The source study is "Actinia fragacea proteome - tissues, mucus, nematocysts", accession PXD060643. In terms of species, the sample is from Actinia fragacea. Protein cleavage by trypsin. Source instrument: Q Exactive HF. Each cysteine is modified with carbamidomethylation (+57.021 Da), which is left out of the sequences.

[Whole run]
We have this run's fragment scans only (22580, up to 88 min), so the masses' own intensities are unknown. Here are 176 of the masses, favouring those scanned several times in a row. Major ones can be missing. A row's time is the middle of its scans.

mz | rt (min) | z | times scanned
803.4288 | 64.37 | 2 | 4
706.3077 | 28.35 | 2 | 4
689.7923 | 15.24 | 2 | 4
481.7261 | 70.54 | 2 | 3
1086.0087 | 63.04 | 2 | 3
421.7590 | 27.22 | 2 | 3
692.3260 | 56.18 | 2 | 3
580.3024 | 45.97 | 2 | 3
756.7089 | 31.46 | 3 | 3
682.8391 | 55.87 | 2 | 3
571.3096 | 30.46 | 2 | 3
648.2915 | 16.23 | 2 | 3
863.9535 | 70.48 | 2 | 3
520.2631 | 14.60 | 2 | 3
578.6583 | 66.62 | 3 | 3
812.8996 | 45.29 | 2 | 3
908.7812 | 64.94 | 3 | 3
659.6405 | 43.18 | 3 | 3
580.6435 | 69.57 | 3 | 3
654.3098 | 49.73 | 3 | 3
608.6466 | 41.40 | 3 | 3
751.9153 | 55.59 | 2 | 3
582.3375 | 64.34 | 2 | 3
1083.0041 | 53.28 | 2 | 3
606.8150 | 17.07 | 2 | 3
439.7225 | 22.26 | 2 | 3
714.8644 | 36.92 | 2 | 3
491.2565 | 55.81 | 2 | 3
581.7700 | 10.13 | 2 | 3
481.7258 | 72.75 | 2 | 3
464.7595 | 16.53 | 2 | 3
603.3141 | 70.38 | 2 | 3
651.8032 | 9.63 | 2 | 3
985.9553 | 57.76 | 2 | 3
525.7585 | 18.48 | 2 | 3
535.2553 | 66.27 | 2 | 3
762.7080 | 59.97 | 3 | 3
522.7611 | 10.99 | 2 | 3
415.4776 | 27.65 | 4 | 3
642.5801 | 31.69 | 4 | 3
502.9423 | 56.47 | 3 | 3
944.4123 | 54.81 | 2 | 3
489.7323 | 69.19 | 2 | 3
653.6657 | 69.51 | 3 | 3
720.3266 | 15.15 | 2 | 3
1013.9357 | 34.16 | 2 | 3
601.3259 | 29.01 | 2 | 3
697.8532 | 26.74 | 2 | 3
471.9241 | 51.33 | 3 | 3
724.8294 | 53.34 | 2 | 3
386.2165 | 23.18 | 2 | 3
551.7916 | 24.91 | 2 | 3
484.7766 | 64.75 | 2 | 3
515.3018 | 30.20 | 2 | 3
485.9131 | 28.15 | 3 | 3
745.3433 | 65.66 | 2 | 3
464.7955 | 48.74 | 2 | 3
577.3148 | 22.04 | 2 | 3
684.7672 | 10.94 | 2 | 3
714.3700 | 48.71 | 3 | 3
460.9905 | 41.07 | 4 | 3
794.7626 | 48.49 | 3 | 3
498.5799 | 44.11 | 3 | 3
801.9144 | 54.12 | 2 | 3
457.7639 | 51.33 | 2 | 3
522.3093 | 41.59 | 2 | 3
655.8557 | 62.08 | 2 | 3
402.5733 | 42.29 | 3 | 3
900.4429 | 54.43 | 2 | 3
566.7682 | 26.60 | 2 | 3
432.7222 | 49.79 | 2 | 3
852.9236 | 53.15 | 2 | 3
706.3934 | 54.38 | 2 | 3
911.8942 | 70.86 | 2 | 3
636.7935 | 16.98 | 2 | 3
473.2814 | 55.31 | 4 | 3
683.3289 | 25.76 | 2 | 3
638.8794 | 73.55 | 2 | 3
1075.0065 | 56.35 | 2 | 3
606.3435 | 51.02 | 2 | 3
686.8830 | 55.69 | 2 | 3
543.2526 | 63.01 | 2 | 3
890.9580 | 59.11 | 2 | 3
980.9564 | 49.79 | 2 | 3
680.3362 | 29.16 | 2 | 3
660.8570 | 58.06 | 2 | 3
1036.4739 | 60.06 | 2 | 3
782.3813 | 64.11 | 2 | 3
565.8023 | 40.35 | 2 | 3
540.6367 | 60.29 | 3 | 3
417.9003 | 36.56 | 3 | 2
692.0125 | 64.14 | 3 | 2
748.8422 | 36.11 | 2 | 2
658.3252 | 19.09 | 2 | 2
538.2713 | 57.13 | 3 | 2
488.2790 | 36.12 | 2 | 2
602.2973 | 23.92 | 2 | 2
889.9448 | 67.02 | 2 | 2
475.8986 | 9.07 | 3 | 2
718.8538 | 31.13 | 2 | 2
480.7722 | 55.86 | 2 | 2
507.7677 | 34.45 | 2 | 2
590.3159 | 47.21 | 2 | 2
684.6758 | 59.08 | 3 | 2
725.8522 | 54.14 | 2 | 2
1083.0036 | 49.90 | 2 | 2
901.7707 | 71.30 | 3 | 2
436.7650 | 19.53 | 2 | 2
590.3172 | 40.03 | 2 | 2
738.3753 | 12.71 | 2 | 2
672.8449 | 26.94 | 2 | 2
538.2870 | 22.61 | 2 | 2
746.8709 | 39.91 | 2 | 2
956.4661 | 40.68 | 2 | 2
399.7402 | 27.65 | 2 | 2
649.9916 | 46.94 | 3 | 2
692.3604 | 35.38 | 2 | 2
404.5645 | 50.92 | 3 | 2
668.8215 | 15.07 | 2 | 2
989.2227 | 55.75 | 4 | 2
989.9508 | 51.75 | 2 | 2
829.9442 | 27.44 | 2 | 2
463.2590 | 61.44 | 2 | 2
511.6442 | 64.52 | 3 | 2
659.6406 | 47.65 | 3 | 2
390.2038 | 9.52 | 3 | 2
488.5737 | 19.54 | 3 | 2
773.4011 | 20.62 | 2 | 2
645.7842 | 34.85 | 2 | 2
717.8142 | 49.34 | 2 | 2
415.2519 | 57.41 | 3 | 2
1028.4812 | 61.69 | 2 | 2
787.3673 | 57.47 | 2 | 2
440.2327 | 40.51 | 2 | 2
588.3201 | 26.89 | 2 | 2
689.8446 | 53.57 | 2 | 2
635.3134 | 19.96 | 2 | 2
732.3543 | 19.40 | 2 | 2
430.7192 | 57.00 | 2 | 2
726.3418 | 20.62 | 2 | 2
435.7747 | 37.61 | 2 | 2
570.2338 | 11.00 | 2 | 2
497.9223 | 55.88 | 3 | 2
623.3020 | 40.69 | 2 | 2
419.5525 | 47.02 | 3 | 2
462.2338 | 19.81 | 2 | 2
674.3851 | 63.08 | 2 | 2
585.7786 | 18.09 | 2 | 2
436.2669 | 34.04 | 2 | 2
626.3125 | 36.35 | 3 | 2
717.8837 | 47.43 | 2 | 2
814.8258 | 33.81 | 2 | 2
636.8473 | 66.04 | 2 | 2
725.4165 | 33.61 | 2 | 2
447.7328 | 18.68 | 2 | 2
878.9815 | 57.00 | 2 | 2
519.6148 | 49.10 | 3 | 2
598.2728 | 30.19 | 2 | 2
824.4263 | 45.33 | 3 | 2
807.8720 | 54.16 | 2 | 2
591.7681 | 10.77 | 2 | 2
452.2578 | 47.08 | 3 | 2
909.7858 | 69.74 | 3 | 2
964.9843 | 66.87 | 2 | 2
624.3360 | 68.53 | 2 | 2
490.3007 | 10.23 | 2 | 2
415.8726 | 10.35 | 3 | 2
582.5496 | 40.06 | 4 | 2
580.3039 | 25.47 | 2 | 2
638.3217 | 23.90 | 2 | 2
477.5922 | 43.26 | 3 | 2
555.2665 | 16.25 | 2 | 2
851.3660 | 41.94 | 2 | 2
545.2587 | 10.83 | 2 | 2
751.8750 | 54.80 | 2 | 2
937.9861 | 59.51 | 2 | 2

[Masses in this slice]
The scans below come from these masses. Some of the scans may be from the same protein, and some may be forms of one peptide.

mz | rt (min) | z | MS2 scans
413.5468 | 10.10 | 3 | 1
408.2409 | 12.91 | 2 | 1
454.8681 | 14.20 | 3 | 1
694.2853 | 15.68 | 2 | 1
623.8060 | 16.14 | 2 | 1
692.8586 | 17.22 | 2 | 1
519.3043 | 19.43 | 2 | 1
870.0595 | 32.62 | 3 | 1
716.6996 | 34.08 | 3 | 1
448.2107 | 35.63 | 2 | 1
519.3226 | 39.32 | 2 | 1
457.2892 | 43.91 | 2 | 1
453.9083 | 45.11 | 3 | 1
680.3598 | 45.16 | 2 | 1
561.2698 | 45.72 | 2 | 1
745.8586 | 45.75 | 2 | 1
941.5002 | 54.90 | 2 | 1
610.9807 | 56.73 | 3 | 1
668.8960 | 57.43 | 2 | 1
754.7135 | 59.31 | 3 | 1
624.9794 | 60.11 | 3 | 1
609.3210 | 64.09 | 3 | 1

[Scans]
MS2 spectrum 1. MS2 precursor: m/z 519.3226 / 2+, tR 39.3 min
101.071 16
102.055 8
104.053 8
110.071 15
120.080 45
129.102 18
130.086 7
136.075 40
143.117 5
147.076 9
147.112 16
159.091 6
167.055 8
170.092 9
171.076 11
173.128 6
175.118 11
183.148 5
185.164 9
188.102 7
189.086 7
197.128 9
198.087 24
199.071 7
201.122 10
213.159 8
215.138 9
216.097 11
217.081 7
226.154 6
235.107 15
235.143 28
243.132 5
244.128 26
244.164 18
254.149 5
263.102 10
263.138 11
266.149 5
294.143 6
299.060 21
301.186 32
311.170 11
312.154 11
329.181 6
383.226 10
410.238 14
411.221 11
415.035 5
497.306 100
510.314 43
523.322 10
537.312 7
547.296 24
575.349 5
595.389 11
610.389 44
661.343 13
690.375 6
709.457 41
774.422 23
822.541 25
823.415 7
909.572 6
Rank 1: QSIVIPVGPK, 99%
From: threonine--tRNA ligase (LOC116290783, A0A6P8HM74, Actinia tenebrosa)
Assigned peaks:
101.071 16 a1
102.055 8 unknown
104.053 8 unknown
110.071 15 unknown
120.080 45 unknown
129.102 18 y1-H2O
130.086 7 y1-NH3
136.075 40 unknown
143.117 5 unknown
147.076 9 unknown
147.112 16 y1
159.091 6 unknown
167.055 8 unknown
170.092 9 unknown
171.076 11 unknown
173.128 6 SI-CO internal
175.118 11 unknown
183.148 5 unknown
185.164 9 IV-CO internal
188.102 7 a2
189.086 7 unknown
197.128 9 PV internal
198.087 24 b2-H2O
199.071 7 b2-NH3
201.122 10 SI internal
213.159 8 IV internal
215.138 9 unknown
216.097 11 b2
217.081 7 unknown
226.154 6 y2-H2O
235.107 15 unknown
235.143 28 unknown
243.132 5 unknown
244.128 26 unknown
244.164 18 y2
254.149 5 PVG internal
263.102 10 unknown
263.138 11 unknown
266.149 5 unknown
294.143 6 unknown
299.060 21 unknown
301.186 32 y3
311.170 11 b3-H2O
312.154 11 b3-NH3
329.181 6 b3
383.226 10 y4-NH3
410.238 14 b4-H2O
411.221 11 b4-NH3
415.035 5 unknown
497.306 100 y5
510.314 43 prec-H2O(2+)
523.322 10 b5-H2O
537.312 7 unknown
547.296 24 unknown
575.349 5 unknown
595.389 11 unknown
610.389 44 y6
661.343 13 unknown
690.375 6 unknown
709.457 41 y7
774.422 23 unknown
822.541 25 y8
823.415 7 unknown
909.572 6 y9

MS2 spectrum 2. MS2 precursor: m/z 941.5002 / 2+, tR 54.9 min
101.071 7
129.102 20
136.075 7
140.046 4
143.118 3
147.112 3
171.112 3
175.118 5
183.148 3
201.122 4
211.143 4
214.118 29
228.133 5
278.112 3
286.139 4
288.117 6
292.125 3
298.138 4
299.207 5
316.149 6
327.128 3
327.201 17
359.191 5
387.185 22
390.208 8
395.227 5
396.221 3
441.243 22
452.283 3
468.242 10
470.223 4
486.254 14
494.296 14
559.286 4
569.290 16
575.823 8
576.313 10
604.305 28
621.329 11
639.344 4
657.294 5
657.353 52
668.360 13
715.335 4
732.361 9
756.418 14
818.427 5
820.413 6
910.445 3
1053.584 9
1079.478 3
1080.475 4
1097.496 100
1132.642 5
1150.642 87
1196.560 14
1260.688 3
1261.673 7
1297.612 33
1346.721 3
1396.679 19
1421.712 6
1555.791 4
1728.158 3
Rank 1: no confident match
Several fragments fit a peptide of similar m/z: VTDAVVTVPAYFNDSQR, charge 2, m/z 941.47; its peaks: y1 175.118, b2 201.122, b3 316.149, b4 387.185, y3 390.208, b5 486.254, y9 1097.496, y11 1297.612, y12 1396.679

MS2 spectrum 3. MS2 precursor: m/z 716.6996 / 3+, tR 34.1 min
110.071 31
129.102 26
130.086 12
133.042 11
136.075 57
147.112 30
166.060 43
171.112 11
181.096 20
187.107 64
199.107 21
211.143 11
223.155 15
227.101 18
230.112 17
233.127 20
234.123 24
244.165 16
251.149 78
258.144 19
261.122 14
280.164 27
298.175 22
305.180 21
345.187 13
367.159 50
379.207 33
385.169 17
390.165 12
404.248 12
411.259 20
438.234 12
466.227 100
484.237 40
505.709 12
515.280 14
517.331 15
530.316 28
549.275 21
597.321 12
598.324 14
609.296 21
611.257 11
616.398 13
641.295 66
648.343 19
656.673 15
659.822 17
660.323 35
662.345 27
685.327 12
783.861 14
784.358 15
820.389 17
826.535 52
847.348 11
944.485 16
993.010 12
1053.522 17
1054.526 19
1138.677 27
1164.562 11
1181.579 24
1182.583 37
Rank 1: YPEVSHHCPNTPIVLVGTK, 99%
From: Ras-related C3 botulinum toxin substrate 1 (LOC116303415, A0A6P8IPL5, Actinia tenebrosa)
Assigned peaks:
110.071 31 imm. H
129.102 26 y1-H2O
130.086 12 y1-NH3
133.042 11 imm. C(cam)
136.075 57 imm. Y
147.112 30 y1
166.060 43 unknown
171.112 11 unknown
181.096 20 unknown
187.107 64 unknown
199.107 21 unknown
211.143 11 unknown
223.155 15 unknown
227.101 18 unknown
230.112 17 unknown
233.127 20 a2
234.123 24 unknown
244.165 16 unknown
251.149 78 unknown
258.144 19 VGT internal
261.122 14 b2
280.164 27 unknown
298.175 22 unknown
305.180 21 y3
345.187 13 unknown
367.159 50 unknown
379.207 33 unknown
385.169 17 unknown
390.165 12 b3
404.248 12 y4
411.259 20 TPIV internal
438.234 12 unknown
466.227 100 unknown
484.237 40 unknown
505.709 12 b8(2+)
515.280 14 unknown
517.331 15 y5
530.316 28 unknown
549.275 21 unknown
597.321 12 unknown
598.324 14 unknown
609.296 21 unknown
611.257 11 b10(2+)
616.398 13 y6
641.295 66 unknown
648.343 19 unknown
656.673 15 unknown
659.822 17 unknown
660.323 35 unknown
662.345 27 y18(3+)
685.327 12 unknown
783.861 14 unknown
784.358 15 unknown
820.389 17 unknown
826.535 52 y8
847.348 11 unknown
944.485 16 y17(2+)
993.010 12 y18(2+)
1053.522 17 unknown
1054.526 19 unknown
1138.677 27 y11
1164.562 11 unknown
1181.579 24 unknown
1182.583 37 unknown

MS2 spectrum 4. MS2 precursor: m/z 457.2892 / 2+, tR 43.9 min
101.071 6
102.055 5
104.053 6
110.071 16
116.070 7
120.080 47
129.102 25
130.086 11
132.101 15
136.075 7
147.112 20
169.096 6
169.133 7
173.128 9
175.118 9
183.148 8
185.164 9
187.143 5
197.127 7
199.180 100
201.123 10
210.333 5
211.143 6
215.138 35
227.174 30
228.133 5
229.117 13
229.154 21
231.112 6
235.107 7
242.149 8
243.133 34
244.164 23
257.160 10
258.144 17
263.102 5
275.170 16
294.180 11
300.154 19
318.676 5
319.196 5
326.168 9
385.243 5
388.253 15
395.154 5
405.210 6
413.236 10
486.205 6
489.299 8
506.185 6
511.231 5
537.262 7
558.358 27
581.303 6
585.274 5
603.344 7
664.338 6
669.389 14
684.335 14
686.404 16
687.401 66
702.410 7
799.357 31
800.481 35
Rank 1: ILEGLLQK, 99%
From: Serine/threonine-protein kinase Sgk1-like isoform X1 (LOC116294059, A0A6P8HQR3, Actinia tenebrosa)
Assigned peaks:
101.071 6 imm. Q
102.055 5 imm. E
104.053 6 unknown
110.071 16 unknown
116.070 7 unknown
120.080 47 unknown
129.102 25 y1-H2O
130.086 11 y1-NH3
132.101 15 unknown
136.075 7 unknown
147.112 20 y1
169.096 6 unknown
169.133 7 unknown
173.128 9 unknown
175.118 9 unknown
183.148 8 unknown
185.164 9 unknown
187.143 5 unknown
197.127 7 unknown
199.180 100 a2
201.123 10 unknown
210.333 5 unknown
211.143 6 unknown
215.138 35 unknown
227.174 30 b2
228.133 5 unknown
229.117 13 unknown
229.154 21 unknown
231.112 6 unknown
235.107 7 unknown
242.149 8 unknown
243.133 34 unknown
244.164 23 unknown
257.160 10 y2-H2O
258.144 17 y2-NH3
263.102 5 unknown
275.170 16 y2
294.180 11 unknown
300.154 19 LEG internal
318.676 5 unknown
319.196 5 unknown
326.168 9 unknown
385.243 5 a4
388.253 15 y3
395.154 5 unknown
405.210 6 unknown
413.236 10 b4
486.205 6 unknown
489.299 8 unknown
506.185 6 unknown
511.231 5 unknown
537.262 7 unknown
558.358 27 y5
581.303 6 unknown
585.274 5 unknown
603.344 7 unknown
664.338 6 unknown
669.389 14 y6-H2O
684.335 14 unknown
686.404 16 unknown
687.401 66 y6
702.410 7 unknown
799.357 31 unknown
800.481 35 y7

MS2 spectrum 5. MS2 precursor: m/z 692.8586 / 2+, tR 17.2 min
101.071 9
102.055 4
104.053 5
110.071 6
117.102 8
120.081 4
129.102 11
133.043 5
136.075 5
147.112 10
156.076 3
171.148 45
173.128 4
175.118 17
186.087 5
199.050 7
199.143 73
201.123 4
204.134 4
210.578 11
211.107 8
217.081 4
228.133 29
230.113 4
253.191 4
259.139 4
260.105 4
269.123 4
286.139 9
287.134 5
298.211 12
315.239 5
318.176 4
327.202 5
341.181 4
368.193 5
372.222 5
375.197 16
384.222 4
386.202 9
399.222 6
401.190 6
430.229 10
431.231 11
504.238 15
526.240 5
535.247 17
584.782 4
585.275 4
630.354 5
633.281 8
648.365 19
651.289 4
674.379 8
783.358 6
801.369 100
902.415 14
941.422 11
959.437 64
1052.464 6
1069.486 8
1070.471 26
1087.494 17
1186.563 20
Rank 1: VVVQGTPAEEGGGGK, 99%
From: Peptidase M20 domain-containing protein 2 (LOC116301875, A0A6P8IJB9, Actinia tenebrosa)
Assigned peaks:
101.071 9 imm. Q
102.055 4 imm. E
104.053 5 unknown
110.071 6 unknown
117.102 8 unknown
120.081 4 unknown
129.102 11 y1-H2O
133.043 5 unknown
136.075 5 unknown
147.112 10 y1
156.076 3 unknown
171.148 45 a2
173.128 4 unknown
175.118 17 unknown
186.087 5 QG internal
199.050 7 unknown
199.143 73 b2
201.123 4 unknown
204.134 4 y2
210.578 11 unknown
211.107 8 unknown
217.081 4 unknown
228.133 29 VQ internal
230.113 4 unknown
253.191 4 unknown
259.139 4 unknown
260.105 4 unknown
269.123 4 QGT-H2O internal
286.139 9 unknown
287.134 5 QGT internal
298.211 12 b3
315.239 5 unknown
318.176 4 y4
327.202 5 VVQ internal
341.181 4 unknown
368.193 5 unknown
372.222 5 unknown
375.197 16 y5
384.222 4 VVQG internal
386.202 9 VQGT internal
399.222 6 unknown
401.190 6 y9(2+)
430.229 10 unknown
431.231 11 unknown
504.238 15 y6
526.240 5 unknown
535.247 17 y12-H2O(2+)
584.782 4 y13-H2O(2+)
585.275 4 y13-NH3(2+)
630.354 5 unknown
633.281 8 y7
648.365 19 unknown
651.289 4 unknown
674.379 8 unknown
783.358 6 y9-H2O
801.369 100 y9
902.415 14 y10
941.422 11 y11-H2O
959.437 64 y11
1052.464 6 unknown
1069.486 8 y12-H2O
1070.471 26 y12-NH3
1087.494 17 y12
1186.563 20 y13

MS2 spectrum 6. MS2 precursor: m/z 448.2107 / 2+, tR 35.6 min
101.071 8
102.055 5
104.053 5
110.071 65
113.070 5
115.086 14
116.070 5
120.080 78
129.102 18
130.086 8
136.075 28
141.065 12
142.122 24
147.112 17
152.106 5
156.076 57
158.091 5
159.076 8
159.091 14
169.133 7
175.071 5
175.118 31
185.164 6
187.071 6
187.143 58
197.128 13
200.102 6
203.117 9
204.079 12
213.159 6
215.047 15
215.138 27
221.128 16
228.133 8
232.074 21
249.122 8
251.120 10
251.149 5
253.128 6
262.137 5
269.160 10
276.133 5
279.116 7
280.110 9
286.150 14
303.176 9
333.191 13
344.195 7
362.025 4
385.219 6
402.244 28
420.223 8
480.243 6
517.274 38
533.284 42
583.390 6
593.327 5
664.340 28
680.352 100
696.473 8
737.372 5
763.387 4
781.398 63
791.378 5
Rank 1: ACFPSWK, 98%
From: Adseverin-like (LOC116296709, A0A6P8I6H3, Actinia tenebrosa)
Assigned peaks:
101.071 8 unknown
102.055 5 unknown
104.053 5 unknown
110.071 65 unknown
113.070 5 unknown
115.086 14 unknown
116.070 5 unknown
120.080 78 imm. F
129.102 18 y1-H2O
130.086 8 y1-NH3
136.075 28 unknown
141.065 12 unknown
142.122 24 unknown
147.112 17 y1
152.106 5 unknown
156.076 57 unknown
158.091 5 unknown
159.076 8 unknown
159.091 14 imm. W
169.133 7 unknown
175.071 5 unknown
175.118 31 unknown
185.164 6 unknown
187.071 6 unknown
187.143 58 unknown
197.128 13 unknown
200.102 6 unknown
203.117 9 unknown
204.079 12 a2
213.159 6 unknown
215.047 15 unknown
215.138 27 unknown
221.128 16 unknown
228.133 8 unknown
232.074 21 b2
249.122 8 unknown
251.120 10 unknown
251.149 5 unknown
253.128 6 unknown
262.137 5 unknown
269.160 10 unknown
276.133 5 unknown
279.116 7 unknown
280.110 9 unknown
286.150 14 unknown
303.176 9 unknown
333.191 13 y2
344.195 7 unknown
362.025 4 unknown
385.219 6 unknown
402.244 28 unknown
420.223 8 y3
480.243 6 unknown
517.274 38 y4
533.284 42 unknown
583.390 6 unknown
593.327 5 unknown
664.340 28 y5
680.352 100 unknown
696.473 8 unknown
737.372 5 unknown
763.387 4 unknown
781.398 63 unknown
791.378 5 unknown

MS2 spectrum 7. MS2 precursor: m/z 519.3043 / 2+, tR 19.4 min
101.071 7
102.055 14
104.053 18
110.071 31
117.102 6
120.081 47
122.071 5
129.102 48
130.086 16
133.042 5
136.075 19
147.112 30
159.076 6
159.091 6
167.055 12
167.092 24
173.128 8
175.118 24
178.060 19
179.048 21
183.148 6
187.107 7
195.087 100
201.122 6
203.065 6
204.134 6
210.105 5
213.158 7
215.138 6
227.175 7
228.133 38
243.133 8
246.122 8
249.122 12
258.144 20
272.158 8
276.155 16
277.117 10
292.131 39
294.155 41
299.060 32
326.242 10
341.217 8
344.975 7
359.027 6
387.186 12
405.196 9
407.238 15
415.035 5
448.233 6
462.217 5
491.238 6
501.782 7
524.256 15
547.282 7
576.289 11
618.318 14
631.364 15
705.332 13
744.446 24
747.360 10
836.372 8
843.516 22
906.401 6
Rank 1: no confident match

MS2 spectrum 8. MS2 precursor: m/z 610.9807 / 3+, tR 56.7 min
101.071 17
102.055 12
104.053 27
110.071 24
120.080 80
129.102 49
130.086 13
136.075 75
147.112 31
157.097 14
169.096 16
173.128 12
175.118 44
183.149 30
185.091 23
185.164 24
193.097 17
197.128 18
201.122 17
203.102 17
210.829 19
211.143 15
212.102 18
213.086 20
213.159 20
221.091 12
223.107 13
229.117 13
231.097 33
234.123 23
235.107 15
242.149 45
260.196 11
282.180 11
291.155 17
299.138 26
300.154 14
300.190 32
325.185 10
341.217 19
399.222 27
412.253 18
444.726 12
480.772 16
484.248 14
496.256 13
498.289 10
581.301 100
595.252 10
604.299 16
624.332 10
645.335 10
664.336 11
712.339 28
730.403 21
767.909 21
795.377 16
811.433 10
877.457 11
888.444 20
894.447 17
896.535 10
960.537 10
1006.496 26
Rank 1: IQVAPDPPMGIMPPPDR, 99%
From: Far upstream element-binding protein 3-like isoform X1 (LOC116290080, A0A6P8H924, Actinia tenebrosa)
Assigned peaks:
101.071 17 imm. Q
102.055 12 unknown
104.053 27 imm. M
110.071 24 unknown
120.080 80 unknown
129.102 49 unknown
130.086 13 unknown
136.075 75 unknown
147.112 31 unknown
157.097 14 unknown
169.096 16 unknown
173.128 12 unknown
175.118 44 y1
183.149 30 unknown
185.091 23 unknown
185.164 24 unknown
193.097 17 unknown
197.128 18 unknown
201.122 17 unknown
203.102 17 unknown
210.829 19 unknown
211.143 15 unknown
212.102 18 unknown
213.086 20 unknown
213.159 20 unknown
221.091 12 unknown
223.107 13 unknown
229.117 13 unknown
231.097 33 unknown
234.123 23 unknown
235.107 15 unknown
242.149 45 b2
260.196 11 unknown
282.180 11 unknown
291.155 17 y5(2+)
299.138 26 unknown
300.154 14 unknown
300.190 32 unknown
325.185 10 unknown
341.217 19 b3
399.222 27 unknown
412.253 18 b4
444.726 12 unknown
480.772 16 unknown
484.248 14 y4
496.256 13 PPMGI internal
498.289 10 unknown
581.301 100 y5
595.252 10 PDPPMG internal
604.299 16 y11(2+)
624.332 10 b6
645.335 10 unknown
664.336 11 unknown
712.339 28 y6
730.403 21 unknown
767.909 21 unknown
795.377 16 unknown
811.433 10 unknown
877.457 11 unknown
888.444 20 unknown
894.447 17 unknown
896.535 10 unknown
960.537 10 unknown
1006.496 26 b10

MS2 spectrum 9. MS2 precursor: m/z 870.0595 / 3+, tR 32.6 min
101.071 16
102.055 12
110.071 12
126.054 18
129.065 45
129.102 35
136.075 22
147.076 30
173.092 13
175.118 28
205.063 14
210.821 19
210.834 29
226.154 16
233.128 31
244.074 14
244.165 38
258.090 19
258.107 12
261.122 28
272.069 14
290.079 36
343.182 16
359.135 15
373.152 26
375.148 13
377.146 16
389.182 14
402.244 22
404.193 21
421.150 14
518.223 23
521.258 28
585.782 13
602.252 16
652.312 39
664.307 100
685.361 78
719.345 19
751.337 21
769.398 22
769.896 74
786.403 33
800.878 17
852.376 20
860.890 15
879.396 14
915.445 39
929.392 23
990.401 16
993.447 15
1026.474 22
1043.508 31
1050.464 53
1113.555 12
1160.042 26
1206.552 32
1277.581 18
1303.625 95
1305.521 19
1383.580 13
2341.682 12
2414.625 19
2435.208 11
Rank 1: M(ox)GTAPQGSDGSSNVPYQETPADQVR, 90%
From: Far upstream element-binding protein 3-like isoform X1 (LOC116290080, A0A6P8H924, Actinia tenebrosa)
Assigned peaks:
101.071 16 imm. Q
102.055 12 imm. E
110.071 12 unknown
126.054 18 unknown
129.065 45 unknown
129.102 35 unknown
136.075 22 imm. Y
147.076 30 unknown
173.092 13 unknown
175.118 28 y1
205.063 14 b2
210.821 19 unknown
210.834 29 unknown
226.154 16 unknown
233.128 31 unknown
244.074 14 unknown
244.165 38 unknown
258.090 19 unknown
258.107 12 unknown
261.122 28 unknown
272.069 14 unknown
290.079 36 unknown
343.182 16 y6(2+)
359.135 15 b4-H2O
373.152 26 unknown
375.148 13 unknown
377.146 16 b4
389.182 14 unknown
402.244 22 y3
404.193 21 unknown
421.150 14 unknown
518.223 23 PYQE internal
521.258 28 unknown
585.782 13 unknown
602.252 16 b6
652.312 39 y11(2+)
664.307 100 unknown
685.361 78 y6
719.345 19 unknown
751.337 21 unknown
769.398 22 unknown
769.896 74 unknown
786.403 33 y7
800.878 17 unknown
852.376 20 unknown
860.890 15 unknown
879.396 14 unknown
915.445 39 y8
929.392 23 unknown
990.401 16 unknown
993.447 15 unknown
1026.474 22 y9-NH3
1043.508 31 y9
1050.464 53 unknown
1113.555 12 unknown
1160.042 26 unknown
1206.552 32 y10
1277.581 18 unknown
1303.625 95 y11
1305.521 19 b14
1383.580 13 unknown
2341.682 12 unknown
2414.625 19 unknown
2435.208 11 unknown

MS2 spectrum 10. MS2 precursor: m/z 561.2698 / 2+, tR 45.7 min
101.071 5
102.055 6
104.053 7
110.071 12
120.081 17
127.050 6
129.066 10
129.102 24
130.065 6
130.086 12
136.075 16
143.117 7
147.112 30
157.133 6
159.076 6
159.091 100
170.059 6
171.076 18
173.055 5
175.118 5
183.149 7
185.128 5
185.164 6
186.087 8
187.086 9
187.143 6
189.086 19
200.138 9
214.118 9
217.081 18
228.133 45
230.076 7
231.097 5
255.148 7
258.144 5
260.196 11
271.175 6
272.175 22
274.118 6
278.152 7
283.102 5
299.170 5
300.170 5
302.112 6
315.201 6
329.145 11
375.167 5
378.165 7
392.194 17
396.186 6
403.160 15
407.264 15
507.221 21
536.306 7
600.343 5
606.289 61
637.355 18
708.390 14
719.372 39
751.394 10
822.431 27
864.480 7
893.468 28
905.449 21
Rank 1: not identified

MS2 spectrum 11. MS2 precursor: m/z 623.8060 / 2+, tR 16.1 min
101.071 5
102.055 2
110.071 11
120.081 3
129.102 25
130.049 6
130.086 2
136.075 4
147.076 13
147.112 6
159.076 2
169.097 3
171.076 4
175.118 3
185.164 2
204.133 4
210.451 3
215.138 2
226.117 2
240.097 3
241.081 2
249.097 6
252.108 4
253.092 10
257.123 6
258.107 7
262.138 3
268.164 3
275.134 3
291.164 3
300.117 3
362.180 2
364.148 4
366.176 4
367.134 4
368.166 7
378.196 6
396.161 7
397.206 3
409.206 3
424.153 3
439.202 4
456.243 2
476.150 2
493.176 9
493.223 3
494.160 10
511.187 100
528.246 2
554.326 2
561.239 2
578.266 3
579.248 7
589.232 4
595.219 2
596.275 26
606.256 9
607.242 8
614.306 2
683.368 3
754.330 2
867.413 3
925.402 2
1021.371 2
Rank 1: ASKPAVEMGTQQ, 80%
From: Translocon-associated protein subunit alpha (LOC116305411, A0A6P8IVP0, Actinia tenebrosa), if the peptide is right
Assigned peaks:
101.071 5 imm. Q
102.055 2 imm. E
110.071 11 unknown
120.081 3 unknown
129.102 25 unknown
130.049 6 y1-NH3
130.086 2 unknown
136.075 4 unknown
147.076 13 y1
147.112 6 unknown
159.076 2 b2
169.097 3 unknown
171.076 4 unknown
175.118 3 unknown
185.164 2 unknown
204.133 4 unknown
210.451 3 unknown
215.138 2 unknown
226.117 2 unknown
240.097 3 unknown
241.081 2 unknown
249.097 6 unknown
252.108 4 unknown
253.092 10 unknown
257.123 6 y2-H2O
258.107 7 y2-NH3
262.138 3 unknown
268.164 3 unknown
275.134 3 y2
291.164 3 unknown
300.117 3 unknown
362.180 2 unknown
364.148 4 unknown
366.176 4 unknown
367.134 4 unknown
368.166 7 unknown
378.196 6 unknown
396.161 7 unknown
397.206 3 unknown
409.206 3 unknown
424.153 3 unknown
439.202 4 unknown
456.243 2 unknown
476.150 2 unknown
493.176 9 unknown
493.223 3 unknown
494.160 10 unknown
511.187 100 unknown
528.246 2 unknown
554.326 2 b6
561.239 2 unknown
578.266 3 unknown
579.248 7 unknown
589.232 4 unknown
595.219 2 unknown
596.275 26 unknown
606.256 9 unknown
607.242 8 unknown
614.306 2 unknown
683.368 3 b7
754.330 2 unknown
867.413 3 unknown
925.402 2 unknown
1021.371 2 unknown

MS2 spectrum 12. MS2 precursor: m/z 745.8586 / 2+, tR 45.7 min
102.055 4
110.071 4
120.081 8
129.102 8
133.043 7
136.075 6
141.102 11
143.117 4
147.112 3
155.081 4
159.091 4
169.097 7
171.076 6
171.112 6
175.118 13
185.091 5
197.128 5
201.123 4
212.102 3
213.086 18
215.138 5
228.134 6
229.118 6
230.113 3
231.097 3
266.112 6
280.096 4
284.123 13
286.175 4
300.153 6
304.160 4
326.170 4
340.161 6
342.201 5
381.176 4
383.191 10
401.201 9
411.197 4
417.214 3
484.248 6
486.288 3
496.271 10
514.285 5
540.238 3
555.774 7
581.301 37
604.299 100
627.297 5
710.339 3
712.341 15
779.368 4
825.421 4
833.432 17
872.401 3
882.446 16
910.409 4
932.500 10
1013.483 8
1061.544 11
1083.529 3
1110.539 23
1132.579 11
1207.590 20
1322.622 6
Compared with scan 8, the neutral mass is about 340.22 Da lighter. Recurring here: scan 8's y1, y4, y5, y6 and y11(2+). Shifted by that mass: scan 8's b6 to 284.123 (b3 here).
Rank 1: APDPPMGIMPPPDR, 99%
From: Far upstream element-binding protein 3-like isoform X1 (LOC116290080, A0A6P8H924, Actinia tenebrosa)
Assigned peaks:
102.055 4 unknown
110.071 4 unknown
120.081 8 unknown
129.102 8 unknown
133.043 7 unknown
136.075 6 unknown
141.102 11 a2
143.117 4 GI-CO internal
147.112 3 unknown
155.081 4 unknown
159.091 4 unknown
169.097 7 b2
171.076 6 unknown
171.112 6 GI internal
175.118 13 y1
185.091 5 PD-CO internal
197.128 5 unknown
201.123 4 unknown
212.102 3 unknown
213.086 18 PD internal
215.138 5 unknown
228.134 6 unknown
229.118 6 unknown
230.113 3 unknown
231.097 3 unknown
266.112 6 b3-H2O
280.096 4 unknown
284.123 13 b3
286.175 4 unknown
300.153 6 unknown
304.160 4 unknown
326.170 4 unknown
340.161 6 unknown
342.201 5 unknown
381.176 4 b4
383.191 10 unknown
401.201 9 unknown
411.197 4 unknown
417.214 3 unknown
484.248 6 y4
486.288 3 unknown
496.271 10 unknown
514.285 5 unknown
540.238 3 unknown
555.774 7 y10(2+)
581.301 37 y5
604.299 100 y11(2+)
627.297 5 PPMGIM internal
710.339 3 y13(2+)
712.341 15 y6
779.368 4 b8
825.421 4 y7
833.432 17 unknown
872.401 3 unknown
882.446 16 y8
910.409 4 b9
932.500 10 unknown
1013.483 8 y9
1061.544 11 unknown
1083.529 3 unknown
1110.539 23 y10
1132.579 11 unknown
1207.590 20 y11
1322.622 6 y12

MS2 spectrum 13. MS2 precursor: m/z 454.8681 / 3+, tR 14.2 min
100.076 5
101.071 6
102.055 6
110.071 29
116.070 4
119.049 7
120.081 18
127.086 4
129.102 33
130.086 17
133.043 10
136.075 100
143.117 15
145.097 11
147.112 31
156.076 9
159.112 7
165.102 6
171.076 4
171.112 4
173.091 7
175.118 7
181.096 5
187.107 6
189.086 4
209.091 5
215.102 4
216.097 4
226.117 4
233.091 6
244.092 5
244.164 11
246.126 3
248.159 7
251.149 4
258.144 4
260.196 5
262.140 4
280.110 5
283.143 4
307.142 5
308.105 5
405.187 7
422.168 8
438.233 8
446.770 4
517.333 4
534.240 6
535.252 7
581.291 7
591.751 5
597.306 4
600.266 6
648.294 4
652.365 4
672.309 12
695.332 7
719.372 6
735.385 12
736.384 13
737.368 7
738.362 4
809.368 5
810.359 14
Rank 1: YNEFHHLCDK, 99%
From: Serine/threonine-protein kinase Sgk1-like isoform X1 (LOC116294059, A0A6P8HQR3, Actinia tenebrosa)
Assigned peaks:
100.076 5 unknown
101.071 6 unknown
102.055 6 imm. E
110.071 29 imm. H
116.070 4 unknown
119.049 7 unknown
120.081 18 imm. F
127.086 4 unknown
129.102 33 y1-H2O
130.086 17 y1-NH3
133.043 10 imm. C(cam)
136.075 100 imm. Y
143.117 15 unknown
145.097 11 unknown
147.112 31 y1
156.076 9 unknown
159.112 7 unknown
165.102 6 unknown
171.076 4 unknown
171.112 4 unknown
173.091 7 unknown
175.118 7 unknown
181.096 5 unknown
187.107 6 unknown
189.086 4 unknown
209.091 5 unknown
215.102 4 unknown
216.097 4 NE-CO internal
226.117 4 unknown
233.091 6 unknown
244.092 5 NE internal
244.164 11 unknown
246.126 3 unknown
248.159 7 unknown
251.149 4 HL internal
258.144 4 unknown
260.196 5 unknown
262.140 4 y2
280.110 5 unknown
283.143 4 unknown
307.142 5 unknown
308.105 5 unknown
405.187 7 y6(2+)
422.168 8 y3
438.233 8 unknown
446.770 4 unknown
517.333 4 unknown
534.240 6 y8-H2O(2+)
535.252 7 y4
581.291 7 unknown
591.751 5 y9-NH3(2+)
597.306 4 unknown
600.266 6 y9(2+)
648.294 4 unknown
652.365 4 unknown
672.309 12 y5
695.332 7 unknown
719.372 6 unknown
735.385 12 unknown
736.384 13 unknown
737.368 7 unknown
738.362 4 unknown
809.368 5 y6
810.359 14 unknown

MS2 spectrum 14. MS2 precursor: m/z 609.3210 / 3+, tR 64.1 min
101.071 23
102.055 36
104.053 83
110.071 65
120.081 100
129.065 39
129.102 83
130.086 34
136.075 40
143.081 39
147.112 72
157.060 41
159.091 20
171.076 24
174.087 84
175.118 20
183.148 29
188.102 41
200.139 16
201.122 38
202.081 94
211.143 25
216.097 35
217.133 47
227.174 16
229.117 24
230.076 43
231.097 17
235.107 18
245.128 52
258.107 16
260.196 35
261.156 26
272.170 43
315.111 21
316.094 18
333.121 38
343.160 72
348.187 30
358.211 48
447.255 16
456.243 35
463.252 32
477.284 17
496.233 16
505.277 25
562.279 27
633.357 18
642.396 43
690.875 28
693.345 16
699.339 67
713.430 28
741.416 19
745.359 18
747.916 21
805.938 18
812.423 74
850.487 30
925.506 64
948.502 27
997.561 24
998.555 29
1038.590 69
Rank 1: NSMLDNILILHDVSNK, 99%
From: Calcium-binding mitochondrial carrier protein Aralar1-like (LOC116308297, A0A6P8J4E0, Actinia tenebrosa)
Assigned peaks:
101.071 23 unknown
102.055 36 unknown
104.053 83 imm. M
110.071 65 imm. H
120.081 100 unknown
129.065 39 unknown
129.102 83 y1-H2O
130.086 34 y1-NH3
136.075 40 unknown
143.081 39 unknown
147.112 72 y1
157.060 41 unknown
159.091 20 unknown
171.076 24 unknown
174.087 84 a2
175.118 20 unknown
183.148 29 unknown
188.102 41 unknown
200.139 16 unknown
201.122 38 unknown
202.081 94 b2
211.143 25 unknown
216.097 35 unknown
217.133 47 unknown
227.174 16 unknown
229.117 24 unknown
230.076 43 unknown
231.097 17 unknown
235.107 18 unknown
245.128 52 unknown
258.107 16 unknown
260.196 35 unknown
261.156 26 y2
272.170 43 unknown
315.111 21 b3-H2O
316.094 18 b3-NH3
333.121 38 b3
343.160 72 LDN internal
348.187 30 y3
358.211 48 unknown
447.255 16 y4
456.243 35 LDNI internal
463.252 32 y8(2+)
477.284 17 unknown
496.233 16 unknown
505.277 25 unknown
562.279 27 y5
633.357 18 y11(2+)
642.396 43 unknown
690.875 28 y12(2+)
693.345 16 unknown
699.339 67 y6
713.430 28 unknown
741.416 19 unknown
745.359 18 unknown
747.916 21 unknown
805.938 18 unknown
812.423 74 y7
850.487 30 unknown
925.506 64 y8
948.502 27 unknown
997.561 24 unknown
998.555 29 unknown
1038.590 69 y9

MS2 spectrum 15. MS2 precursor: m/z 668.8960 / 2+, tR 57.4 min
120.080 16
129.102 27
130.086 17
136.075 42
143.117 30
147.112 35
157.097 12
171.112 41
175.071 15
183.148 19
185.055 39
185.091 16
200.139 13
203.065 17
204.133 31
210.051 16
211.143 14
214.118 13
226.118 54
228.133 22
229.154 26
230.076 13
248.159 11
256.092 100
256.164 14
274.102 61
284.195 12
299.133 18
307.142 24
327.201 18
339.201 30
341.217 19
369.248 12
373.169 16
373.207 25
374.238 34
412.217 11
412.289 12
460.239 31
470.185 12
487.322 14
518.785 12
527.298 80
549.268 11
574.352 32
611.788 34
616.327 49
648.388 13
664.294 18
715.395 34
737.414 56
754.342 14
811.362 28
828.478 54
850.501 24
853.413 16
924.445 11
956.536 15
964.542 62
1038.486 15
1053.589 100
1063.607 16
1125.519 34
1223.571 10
Rank 1: GLLPQLVGVSPEK, 99%
From: Calcium-binding mitochondrial carrier protein Aralar1-like (LOC116308297, A0A6P8J4E0, Actinia tenebrosa)
Assigned peaks:
120.080 16 unknown
129.102 27 y1-H2O
130.086 17 y1-NH3
136.075 42 unknown
143.117 30 a2
147.112 35 y1
157.097 12 unknown
171.112 41 b2
175.071 15 unknown
183.148 19 unknown
185.055 39 unknown
185.091 16 unknown
200.139 13 unknown
203.065 17 unknown
204.133 31 unknown
210.051 16 unknown
211.143 14 unknown
214.118 13 unknown
226.118 54 unknown
228.133 22 unknown
229.154 26 unknown
230.076 13 unknown
248.159 11 unknown
256.092 100 unknown
256.164 14 VGV internal
274.102 61 unknown
284.195 12 b3
299.133 18 unknown
307.142 24 unknown
327.201 18 unknown
339.201 30 LPQ internal
341.217 19 QLV internal
369.248 12 LVGV internal
373.169 16 unknown
373.207 25 y3
374.238 34 unknown
412.217 11 unknown
412.289 12 unknown
460.239 31 y4
470.185 12 unknown
487.322 14 unknown
518.785 12 y10-NH3(2+)
527.298 80 y10(2+)
549.268 11 unknown
574.352 32 unknown
611.788 34 unknown
616.327 49 y6
648.388 13 unknown
664.294 18 unknown
715.395 34 y7
737.414 56 unknown
754.342 14 unknown
811.362 28 unknown
828.478 54 y8
850.501 24 unknown
853.413 16 unknown
924.445 11 unknown
956.536 15 y9
964.542 62 unknown
1038.486 15 unknown
1053.589 100 y10
1063.607 16 unknown
1125.519 34 unknown
1223.571 10 unknown
Apparently also in the isolation window: IPSNLFDELCK, charge 2, m/z 668.34; its peaks: b2 211.143, y2 307.142, b4 412.217, y4 549.268, y5 664.294, y6 811.362, y7 924.445, y8 1038.486, y9 1125.519

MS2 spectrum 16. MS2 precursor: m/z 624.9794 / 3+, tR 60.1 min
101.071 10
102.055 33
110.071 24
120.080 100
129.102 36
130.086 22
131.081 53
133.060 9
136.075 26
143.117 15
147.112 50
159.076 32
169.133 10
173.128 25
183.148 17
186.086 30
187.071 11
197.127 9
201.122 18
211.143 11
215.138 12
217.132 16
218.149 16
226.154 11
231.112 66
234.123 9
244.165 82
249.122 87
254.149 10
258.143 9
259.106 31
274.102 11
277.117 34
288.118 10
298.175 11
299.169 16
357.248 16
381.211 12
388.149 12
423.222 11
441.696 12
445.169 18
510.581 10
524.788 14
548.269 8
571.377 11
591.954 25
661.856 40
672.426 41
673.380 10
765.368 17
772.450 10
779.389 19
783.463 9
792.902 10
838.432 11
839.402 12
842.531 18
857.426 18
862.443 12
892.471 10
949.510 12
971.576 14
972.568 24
Rank 1: VPFHEFSHLLQDFEK, 90%
From: Calcium-binding mitochondrial carrier protein Aralar1-like (LOC116308297, A0A6P8J4E0, Actinia tenebrosa)
Assigned peaks:
101.071 10 imm. Q
102.055 33 imm. E
110.071 24 imm. H
120.080 100 imm. F
129.102 36 y1-H2O
130.086 22 y1-NH3
131.081 53 unknown
133.060 9 unknown
136.075 26 unknown
143.117 15 unknown
147.112 50 y1
159.076 32 unknown
169.133 10 a2
173.128 25 unknown
183.148 17 unknown
186.086 30 unknown
187.071 11 unknown
197.127 9 b2
201.122 18 unknown
211.143 11 unknown
215.138 12 unknown
217.132 16 unknown
218.149 16 unknown
226.154 11 unknown
231.112 66 unknown
234.123 9 unknown
244.165 82 unknown
249.122 87 unknown
254.149 10 unknown
258.143 9 y2-H2O
259.106 31 unknown
274.102 11 unknown
277.117 34 unknown
288.118 10 unknown
298.175 11 unknown
299.169 16 unknown
357.248 16 unknown
381.211 12 unknown
388.149 12 unknown
423.222 11 y3
441.696 12 unknown
445.169 18 unknown
510.581 10 y12(3+)
524.788 14 unknown
548.269 8 unknown
571.377 11 unknown
591.954 25 y14(3+)
661.856 40 unknown
672.426 41 unknown
673.380 10 unknown
765.368 17 y12(2+)
772.450 10 unknown
779.389 19 y6
783.463 9 unknown
792.902 10 unknown
838.432 11 unknown
839.402 12 unknown
842.531 18 unknown
857.426 18 unknown
862.443 12 unknown
892.471 10 y7
949.510 12 unknown
971.576 14 unknown
972.568 24 unknown

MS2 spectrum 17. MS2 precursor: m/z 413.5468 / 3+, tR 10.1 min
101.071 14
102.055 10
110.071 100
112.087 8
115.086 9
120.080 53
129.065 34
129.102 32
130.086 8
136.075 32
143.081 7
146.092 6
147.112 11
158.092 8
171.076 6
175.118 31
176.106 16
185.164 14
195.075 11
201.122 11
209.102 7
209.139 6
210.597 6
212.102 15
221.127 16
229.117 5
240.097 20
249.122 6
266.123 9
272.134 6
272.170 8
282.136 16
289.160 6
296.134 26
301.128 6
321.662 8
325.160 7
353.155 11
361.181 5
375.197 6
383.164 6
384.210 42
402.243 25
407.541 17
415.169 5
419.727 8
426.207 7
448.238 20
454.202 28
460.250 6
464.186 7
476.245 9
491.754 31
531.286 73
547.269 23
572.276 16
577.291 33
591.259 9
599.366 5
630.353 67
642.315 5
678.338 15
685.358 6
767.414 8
Rank 1: QQSGAHVELNR, 99%
From: Far upstream element-binding protein 3-like isoform X1 (LOC116290080, A0A6P8H924, Actinia tenebrosa)
Assigned peaks:
101.071 14 a1
102.055 10 imm. E
110.071 100 imm. H
112.087 8 imm. R-NH3
115.086 9 unknown
120.080 53 unknown
129.065 34 GA internal
129.102 32 unknown
130.086 8 unknown
136.075 32 unknown
143.081 7 unknown
146.092 6 unknown
147.112 11 unknown
158.092 8 y1-NH3
171.076 6 unknown
175.118 31 y1
176.106 16 unknown
185.164 14 unknown
195.075 11 unknown
201.122 11 VE-CO internal
209.102 7 AH internal
209.139 6 unknown
210.597 6 unknown
212.102 15 unknown
221.127 16 unknown
229.117 5 VE internal
240.097 20 b2-NH3
249.122 6 unknown
266.123 9 GAH internal
272.134 6 y2-NH3
272.170 8 unknown
282.136 16 unknown
289.160 6 y2
296.134 26 b6-H2O(2+)
301.128 6 unknown
321.662 8 unknown
325.160 7 unknown
353.155 11 SGAH internal
361.181 5 unknown
375.197 6 unknown
383.164 6 b4-H2O
384.210 42 y6(2+)
402.243 25 y3
407.541 17 prec-H2O(3+)
415.169 5 unknown
419.727 8 y7(2+)
426.207 7 unknown
448.238 20 y8(2+)
454.202 28 b5-H2O
460.250 6 unknown
464.186 7 unknown
476.245 9 unknown
491.754 31 y9(2+)
531.286 73 y4
547.269 23 y10-NH3(2+)
572.276 16 unknown
577.291 33 unknown
591.259 9 b6-H2O
599.366 5 unknown
630.353 67 y5
642.315 5 unknown
678.338 15 unknown
685.358 6 unknown
767.414 8 y6

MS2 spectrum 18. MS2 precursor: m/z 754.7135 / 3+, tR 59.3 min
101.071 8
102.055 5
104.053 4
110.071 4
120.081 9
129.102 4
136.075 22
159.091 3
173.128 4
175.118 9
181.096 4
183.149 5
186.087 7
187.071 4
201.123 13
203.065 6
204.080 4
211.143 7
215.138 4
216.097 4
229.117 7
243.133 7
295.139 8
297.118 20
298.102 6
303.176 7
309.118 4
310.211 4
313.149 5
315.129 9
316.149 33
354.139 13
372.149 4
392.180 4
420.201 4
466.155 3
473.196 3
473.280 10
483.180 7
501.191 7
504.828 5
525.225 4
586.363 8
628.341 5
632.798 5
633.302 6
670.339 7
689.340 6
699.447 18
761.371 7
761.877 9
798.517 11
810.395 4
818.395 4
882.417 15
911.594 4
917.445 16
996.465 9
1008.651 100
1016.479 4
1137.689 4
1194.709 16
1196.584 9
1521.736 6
Rank 1: SDLIPTNPDLSLNPDHIGGMR, 99%
From: Calcium-binding mitochondrial carrier protein Aralar1-like (LOC116308297, A0A6P8J4E0, Actinia tenebrosa)
Assigned peaks:
101.071 8 unknown
102.055 5 unknown
104.053 4 imm. M
110.071 4 imm. H
120.081 9 unknown
129.102 4 unknown
136.075 22 unknown
159.091 3 unknown
173.128 4 unknown
175.118 9 y1
181.096 4 unknown
183.149 5 unknown
186.087 7 unknown
187.071 4 unknown
201.123 13 unknown
203.065 6 b2
204.080 4 unknown
211.143 7 unknown
215.138 4 unknown
216.097 4 unknown
229.117 7 unknown
243.133 7 unknown
295.139 8 PTN-H2O internal
297.118 20 unknown
298.102 6 unknown
303.176 7 unknown
309.118 4 unknown
310.211 4 unknown
313.149 5 PTN internal
315.129 9 unknown
316.149 33 b3
354.139 13 unknown
372.149 4 unknown
392.180 4 unknown
420.201 4 y4
466.155 3 unknown
473.196 3 unknown
473.280 10 unknown
483.180 7 unknown
501.191 7 unknown
504.828 5 unknown
525.225 4 PTNPD internal
586.363 8 unknown
628.341 5 unknown
632.798 5 unknown
633.302 6 unknown
670.339 7 y6
689.340 6 unknown
699.447 18 unknown
761.371 7 y14(2+)
761.877 9 y14(2+)+i
798.517 11 unknown
810.395 4 unknown
818.395 4 y15(2+)
882.417 15 y8
911.594 4 unknown
917.445 16 y17(2+)
996.465 9 y9
1008.651 100 unknown
1016.479 4 unknown
1137.689 4 unknown
1194.709 16 unknown
1196.584 9 y11
1521.736 6 y14

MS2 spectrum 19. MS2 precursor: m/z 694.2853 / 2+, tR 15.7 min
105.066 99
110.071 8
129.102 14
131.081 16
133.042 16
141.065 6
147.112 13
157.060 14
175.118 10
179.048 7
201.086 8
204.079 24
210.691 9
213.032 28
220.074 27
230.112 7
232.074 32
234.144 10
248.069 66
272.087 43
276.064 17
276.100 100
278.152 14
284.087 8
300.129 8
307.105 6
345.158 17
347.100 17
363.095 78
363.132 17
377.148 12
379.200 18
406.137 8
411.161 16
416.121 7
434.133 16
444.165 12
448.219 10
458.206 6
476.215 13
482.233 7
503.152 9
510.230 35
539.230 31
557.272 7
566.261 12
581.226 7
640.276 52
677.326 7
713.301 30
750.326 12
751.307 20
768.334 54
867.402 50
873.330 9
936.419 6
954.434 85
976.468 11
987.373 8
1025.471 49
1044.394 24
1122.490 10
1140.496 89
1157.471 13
Rank 1: SCDASVQTCTMK, 99%
From: Keratin-associated protein 10-1-like (LOC116286649, A0A6P8H111, Actinia tenebrosa) (or a close relative)
Assigned peaks:
105.066 99 unknown
110.071 8 unknown
129.102 14 y1-H2O
131.081 16 unknown
133.042 16 imm. C(cam)
141.065 6 unknown
147.112 13 y1
157.060 14 unknown
175.118 10 unknown
179.048 7 unknown
201.086 8 unknown
204.079 24 unknown
210.691 9 unknown
213.032 28 unknown
220.074 27 a2
230.112 7 QT internal
232.074 32 unknown
234.144 10 unknown
248.069 66 b2
272.087 43 unknown
276.064 17 CD internal
276.100 100 unknown
278.152 14 y2
284.087 8 unknown
300.129 8 unknown
307.105 6 unknown
345.158 17 unknown
347.100 17 CDA internal
363.095 78 b3
363.132 17 TCT internal
377.148 12 unknown
379.200 18 y3
406.137 8 a4
411.161 16 unknown
416.121 7 b4-H2O
434.133 16 b4
444.165 12 unknown
448.219 10 unknown
458.206 6 unknown
476.215 13 unknown
482.233 7 unknown
503.152 9 b5-H2O
510.230 35 unknown
539.230 31 y4
557.272 7 unknown
566.261 12 unknown
581.226 7 unknown
640.276 52 y5
677.326 7 unknown
713.301 30 unknown
750.326 12 y6-H2O
751.307 20 y6-NH3
768.334 54 y6
867.402 50 y7
873.330 9 unknown
936.419 6 y8-H2O
954.434 85 y8
976.468 11 unknown
987.373 8 unknown
1025.471 49 y9
1044.394 24 unknown
1122.490 10 y10-H2O
1140.496 89 y10
1157.471 13 unknown

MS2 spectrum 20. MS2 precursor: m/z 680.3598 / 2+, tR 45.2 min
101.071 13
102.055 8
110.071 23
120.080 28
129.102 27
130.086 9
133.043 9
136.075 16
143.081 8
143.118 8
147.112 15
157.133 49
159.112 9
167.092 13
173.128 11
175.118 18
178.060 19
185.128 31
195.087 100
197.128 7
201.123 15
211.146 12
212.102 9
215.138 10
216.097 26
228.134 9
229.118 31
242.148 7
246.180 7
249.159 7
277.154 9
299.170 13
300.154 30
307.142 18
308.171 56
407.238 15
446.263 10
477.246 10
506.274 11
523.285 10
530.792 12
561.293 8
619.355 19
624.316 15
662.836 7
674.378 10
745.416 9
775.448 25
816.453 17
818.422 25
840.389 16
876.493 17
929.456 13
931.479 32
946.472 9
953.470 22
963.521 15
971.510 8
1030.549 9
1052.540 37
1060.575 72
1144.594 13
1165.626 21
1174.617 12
Rank 1: GHIVLTDFGLCK, 99%
From: Serine/threonine-protein kinase Sgk1-like isoform X1 (LOC116294059, A0A6P8HQR3, Actinia tenebrosa)
Assigned peaks:
101.071 13 unknown
102.055 8 unknown
110.071 23 imm. H
120.080 28 imm. F
129.102 27 y1-H2O
130.086 9 y1-NH3
133.043 9 imm. C(cam)
136.075 16 unknown
143.081 8 unknown
143.118 8 unknown
147.112 15 y1
157.133 49 unknown
159.112 9 unknown
167.092 13 a2
173.128 11 unknown
175.118 18 unknown
178.060 19 unknown
185.128 31 unknown
195.087 100 b2
197.128 7 unknown
201.123 15 unknown
211.146 12 unknown
212.102 9 unknown
215.138 10 unknown
216.097 26 unknown
228.134 9 unknown
229.118 31 unknown
242.148 7 unknown
246.180 7 unknown
249.159 7 unknown
277.154 9 unknown
299.170 13 unknown
300.154 30 unknown
307.142 18 y2
308.171 56 b3
407.238 15 b4
446.263 10 unknown
477.246 10 y4
506.274 11 unknown
523.285 10 unknown
530.792 12 unknown
561.293 8 unknown
619.355 19 unknown
624.316 15 y5
662.836 7 unknown
674.378 10 unknown
745.416 9 unknown
775.448 25 unknown
816.453 17 unknown
818.422 25 unknown
840.389 16 y7
876.493 17 unknown
929.456 13 unknown
931.479 32 unknown
946.472 9 unknown
953.470 22 y8
963.521 15 unknown
971.510 8 unknown
1030.549 9 unknown
1052.540 37 y9
1060.575 72 unknown
1144.594 13 unknown
1165.626 21 y10
1174.617 12 unknown

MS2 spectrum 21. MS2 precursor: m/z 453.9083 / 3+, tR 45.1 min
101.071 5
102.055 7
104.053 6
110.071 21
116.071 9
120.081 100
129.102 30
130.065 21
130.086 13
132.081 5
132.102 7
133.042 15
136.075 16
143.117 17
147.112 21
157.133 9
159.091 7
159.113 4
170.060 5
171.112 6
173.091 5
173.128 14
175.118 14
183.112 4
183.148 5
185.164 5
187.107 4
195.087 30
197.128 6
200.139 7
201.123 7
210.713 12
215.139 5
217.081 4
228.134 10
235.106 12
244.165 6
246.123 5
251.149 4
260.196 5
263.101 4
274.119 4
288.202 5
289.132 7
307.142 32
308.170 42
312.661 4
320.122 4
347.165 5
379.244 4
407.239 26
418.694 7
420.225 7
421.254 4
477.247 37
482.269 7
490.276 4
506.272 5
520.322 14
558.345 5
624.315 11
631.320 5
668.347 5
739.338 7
The same neutral mass as scan 20, at another charge and at about the same time. The peaks in common include that scan's b2, b3, b4, y1, y2, y4 and y5.
Rank 1: GHIVLTDFGLCK, 99%
From: Serine/threonine-protein kinase Sgk1-like isoform X1 (LOC116294059, A0A6P8HQR3, Actinia tenebrosa)
Assigned peaks:
101.071 5 unknown
102.055 7 unknown
104.053 6 unknown
110.071 21 imm. H
116.071 9 unknown
120.081 100 imm. F
129.102 30 y1-H2O
130.065 21 unknown
130.086 13 y1-NH3
132.081 5 unknown
132.102 7 unknown
133.042 15 imm. C(cam)
136.075 16 unknown
143.117 17 GL-CO internal
147.112 21 y1
157.133 9 unknown
159.091 7 unknown
159.113 4 unknown
170.060 5 unknown
171.112 6 GL internal
173.091 5 unknown
173.128 14 unknown
175.118 14 unknown
183.112 4 unknown
183.148 5 unknown
185.164 5 unknown
187.107 4 unknown
195.087 30 b2
197.128 6 LT-H2O internal
200.139 7 unknown
201.123 7 unknown
210.713 12 unknown
215.139 5 LT internal
217.081 4 TD internal
228.134 10 unknown
235.106 12 DF-CO internal
244.165 6 unknown
246.123 5 unknown
251.149 4 HI internal
260.196 5 unknown
263.101 4 DF internal
274.119 4 LC internal
288.202 5 unknown
289.132 7 y2-H2O
307.142 32 y2
308.170 42 b3
312.661 4 y5(2+)
320.122 4 DFG internal
347.165 5 unknown
379.244 4 a4
407.239 26 b4
418.694 7 unknown
420.225 7 y3
421.254 4 unknown
477.247 37 y4
482.269 7 unknown
490.276 4 unknown
506.272 5 unknown
520.322 14 b5
558.345 5 unknown
624.315 11 y5
631.320 5 unknown
668.347 5 unknown
739.338 7 y6

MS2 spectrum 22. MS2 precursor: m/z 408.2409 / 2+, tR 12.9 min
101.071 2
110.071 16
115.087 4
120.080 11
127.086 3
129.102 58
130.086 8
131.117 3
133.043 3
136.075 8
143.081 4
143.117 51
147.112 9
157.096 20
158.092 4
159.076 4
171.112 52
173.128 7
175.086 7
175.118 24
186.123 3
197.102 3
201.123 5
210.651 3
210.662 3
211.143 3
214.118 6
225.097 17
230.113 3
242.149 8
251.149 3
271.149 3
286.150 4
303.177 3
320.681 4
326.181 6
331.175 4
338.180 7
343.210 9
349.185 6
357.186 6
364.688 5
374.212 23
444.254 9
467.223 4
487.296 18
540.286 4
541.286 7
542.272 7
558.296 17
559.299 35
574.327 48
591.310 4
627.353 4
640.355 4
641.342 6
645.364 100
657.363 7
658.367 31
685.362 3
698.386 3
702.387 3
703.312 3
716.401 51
Rank 1: VAASIAQR, 99%
From: Far upstream element-binding protein 3-like isoform X1 (LOC116290080, A0A6P8H924, Actinia tenebrosa)
Assigned peaks:
101.071 2 imm. Q
110.071 16 unknown
115.087 4 AA-CO internal
120.080 11 unknown
127.086 3 unknown
129.102 58 unknown
130.086 8 unknown
131.117 3 unknown
133.043 3 unknown
136.075 8 unknown
143.081 4 AA internal
143.117 51 a2
147.112 9 unknown
157.096 20 unknown
158.092 4 y1-NH3
159.076 4 AS internal
171.112 52 b2
173.128 7 SI-CO internal
175.086 7 unknown
175.118 24 y1
186.123 3 unknown
197.102 3 unknown
201.123 5 SI internal
210.651 3 unknown
210.662 3 unknown
211.143 3 unknown
214.118 6 unknown
225.097 17 unknown
230.113 3 AAS internal
242.149 8 b3
251.149 3 unknown
271.149 3 unknown
286.150 4 y2-NH3
303.177 3 y2
320.681 4 unknown
326.181 6 unknown
331.175 4 unknown
338.180 7 unknown
343.210 9 unknown
349.185 6 unknown
357.186 6 y3-NH3
364.688 5 unknown
374.212 23 y3
444.254 9 unknown
467.223 4 unknown
487.296 18 y4
540.286 4 unknown
541.286 7 unknown
542.272 7 unknown
558.296 17 unknown
559.299 35 unknown
574.327 48 y5
591.310 4 unknown
627.353 4 y6-H2O
640.355 4 unknown
641.342 6 unknown
645.364 100 y6
657.363 7 unknown
658.367 31 unknown
685.362 3 unknown
698.386 3 y7-H2O
702.387 3 unknown
703.312 3 unknown
716.401 51 y7

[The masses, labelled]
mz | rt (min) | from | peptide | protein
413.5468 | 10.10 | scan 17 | QQSGAHVELNR | Far upstream element-binding protein 3-like isoform X1 (A0A6P8H924)
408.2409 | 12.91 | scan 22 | VAASIAQR | Far upstream element-binding protein 3-like isoform X1 (A0A6P8H924)
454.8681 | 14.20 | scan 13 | YNEFHHLCDK | Serine/threonine-protein kinase Sgk1-like isoform X1 (A0A6P8HQR3)
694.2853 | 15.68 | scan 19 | SCDASVQTCTMK | Keratin-associated protein 10-1-like (A0A6P8H111) (or a close relative)
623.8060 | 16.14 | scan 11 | ASKPAVEMGTQQ (uncertain) | Translocon-associated protein subunit alpha (A0A6P8IVP0), if the peptide is right
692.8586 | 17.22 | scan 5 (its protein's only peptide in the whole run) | VVVQGTPAEEGGGGK | Peptidase M20 domain-containing protein 2 (A0A6P8IJB9) (rests on one peptide)
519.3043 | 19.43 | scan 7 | not assigned | -
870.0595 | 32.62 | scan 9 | M(ox)GTAPQGSDGSSNVPYQETPADQVR | Far upstream element-binding protein 3-like isoform X1 (A0A6P8H924)
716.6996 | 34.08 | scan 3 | YPEVSHHCPNTPIVLVGTK | Ras-related C3 botulinum toxin substrate 1 (A0A6P8IPL5)
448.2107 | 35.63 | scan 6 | ACFPSWK | Adseverin-like (A0A6P8I6H3)
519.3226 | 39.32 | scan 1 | QSIVIPVGPK | threonine--tRNA ligase (A0A6P8HM74)
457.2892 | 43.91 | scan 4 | ILEGLLQK | Serine/threonine-protein kinase Sgk1-like isoform X1 (A0A6P8HQR3)
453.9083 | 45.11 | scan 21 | GHIVLTDFGLCK | Serine/threonine-protein kinase Sgk1-like isoform X1 (A0A6P8HQR3)
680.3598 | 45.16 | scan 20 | GHIVLTDFGLCK | Serine/threonine-protein kinase Sgk1-like isoform X1 (A0A6P8HQR3)
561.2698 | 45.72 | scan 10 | not assigned | -
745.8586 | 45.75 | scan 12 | APDPPMGIMPPPDR | Far upstream element-binding protein 3-like isoform X1 (A0A6P8H924)
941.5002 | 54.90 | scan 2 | not assigned | -
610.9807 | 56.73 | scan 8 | IQVAPDPPMGIMPPPDR | Far upstream element-binding protein 3-like isoform X1 (A0A6P8H924)
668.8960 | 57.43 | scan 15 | GLLPQLVGVSPEK | Calcium-binding mitochondrial carrier protein Aralar1-like (A0A6P8J4E0)
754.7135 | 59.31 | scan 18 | SDLIPTNPDLSLNPDHIGGMR | Calcium-binding mitochondrial carrier protein Aralar1-like (A0A6P8J4E0)
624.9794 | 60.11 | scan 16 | VPFHEFSHLLQDFEK | Calcium-binding mitochondrial carrier protein Aralar1-like (A0A6P8J4E0)
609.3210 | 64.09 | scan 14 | NSMLDNILILHDVSNK | Calcium-binding mitochondrial carrier protein Aralar1-like (A0A6P8J4E0)

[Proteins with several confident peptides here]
- Scans 4, 13, 20 and 21: 3 peptides of Serine/threonine-protein kinase Sgk1-like isoform X1 (LOC116294059, A0A6P8HQR3, Actinia tenebrosa). These scans cover residues 45-54, 296-307 and 389-396 of its 496 residues.
- Scans 8, 9, 12, 17 and 22: 5 peptides of Far upstream element-binding protein 3-like isoform X1 (LOC116290080, A0A6P8H924, Actinia tenebrosa). These scans cover residues 37-61, 98-105, 145-161 and 420-430 of its 663 residues.
- Scans 14, 15, 16 and 18: 4 peptides of Calcium-binding mitochondrial carrier protein Aralar1-like (LOC116308297, A0A6P8J4E0, Actinia tenebrosa). These scans cover residues 171-185, 248-263, 417-429 and 582-602 of its 637 residues.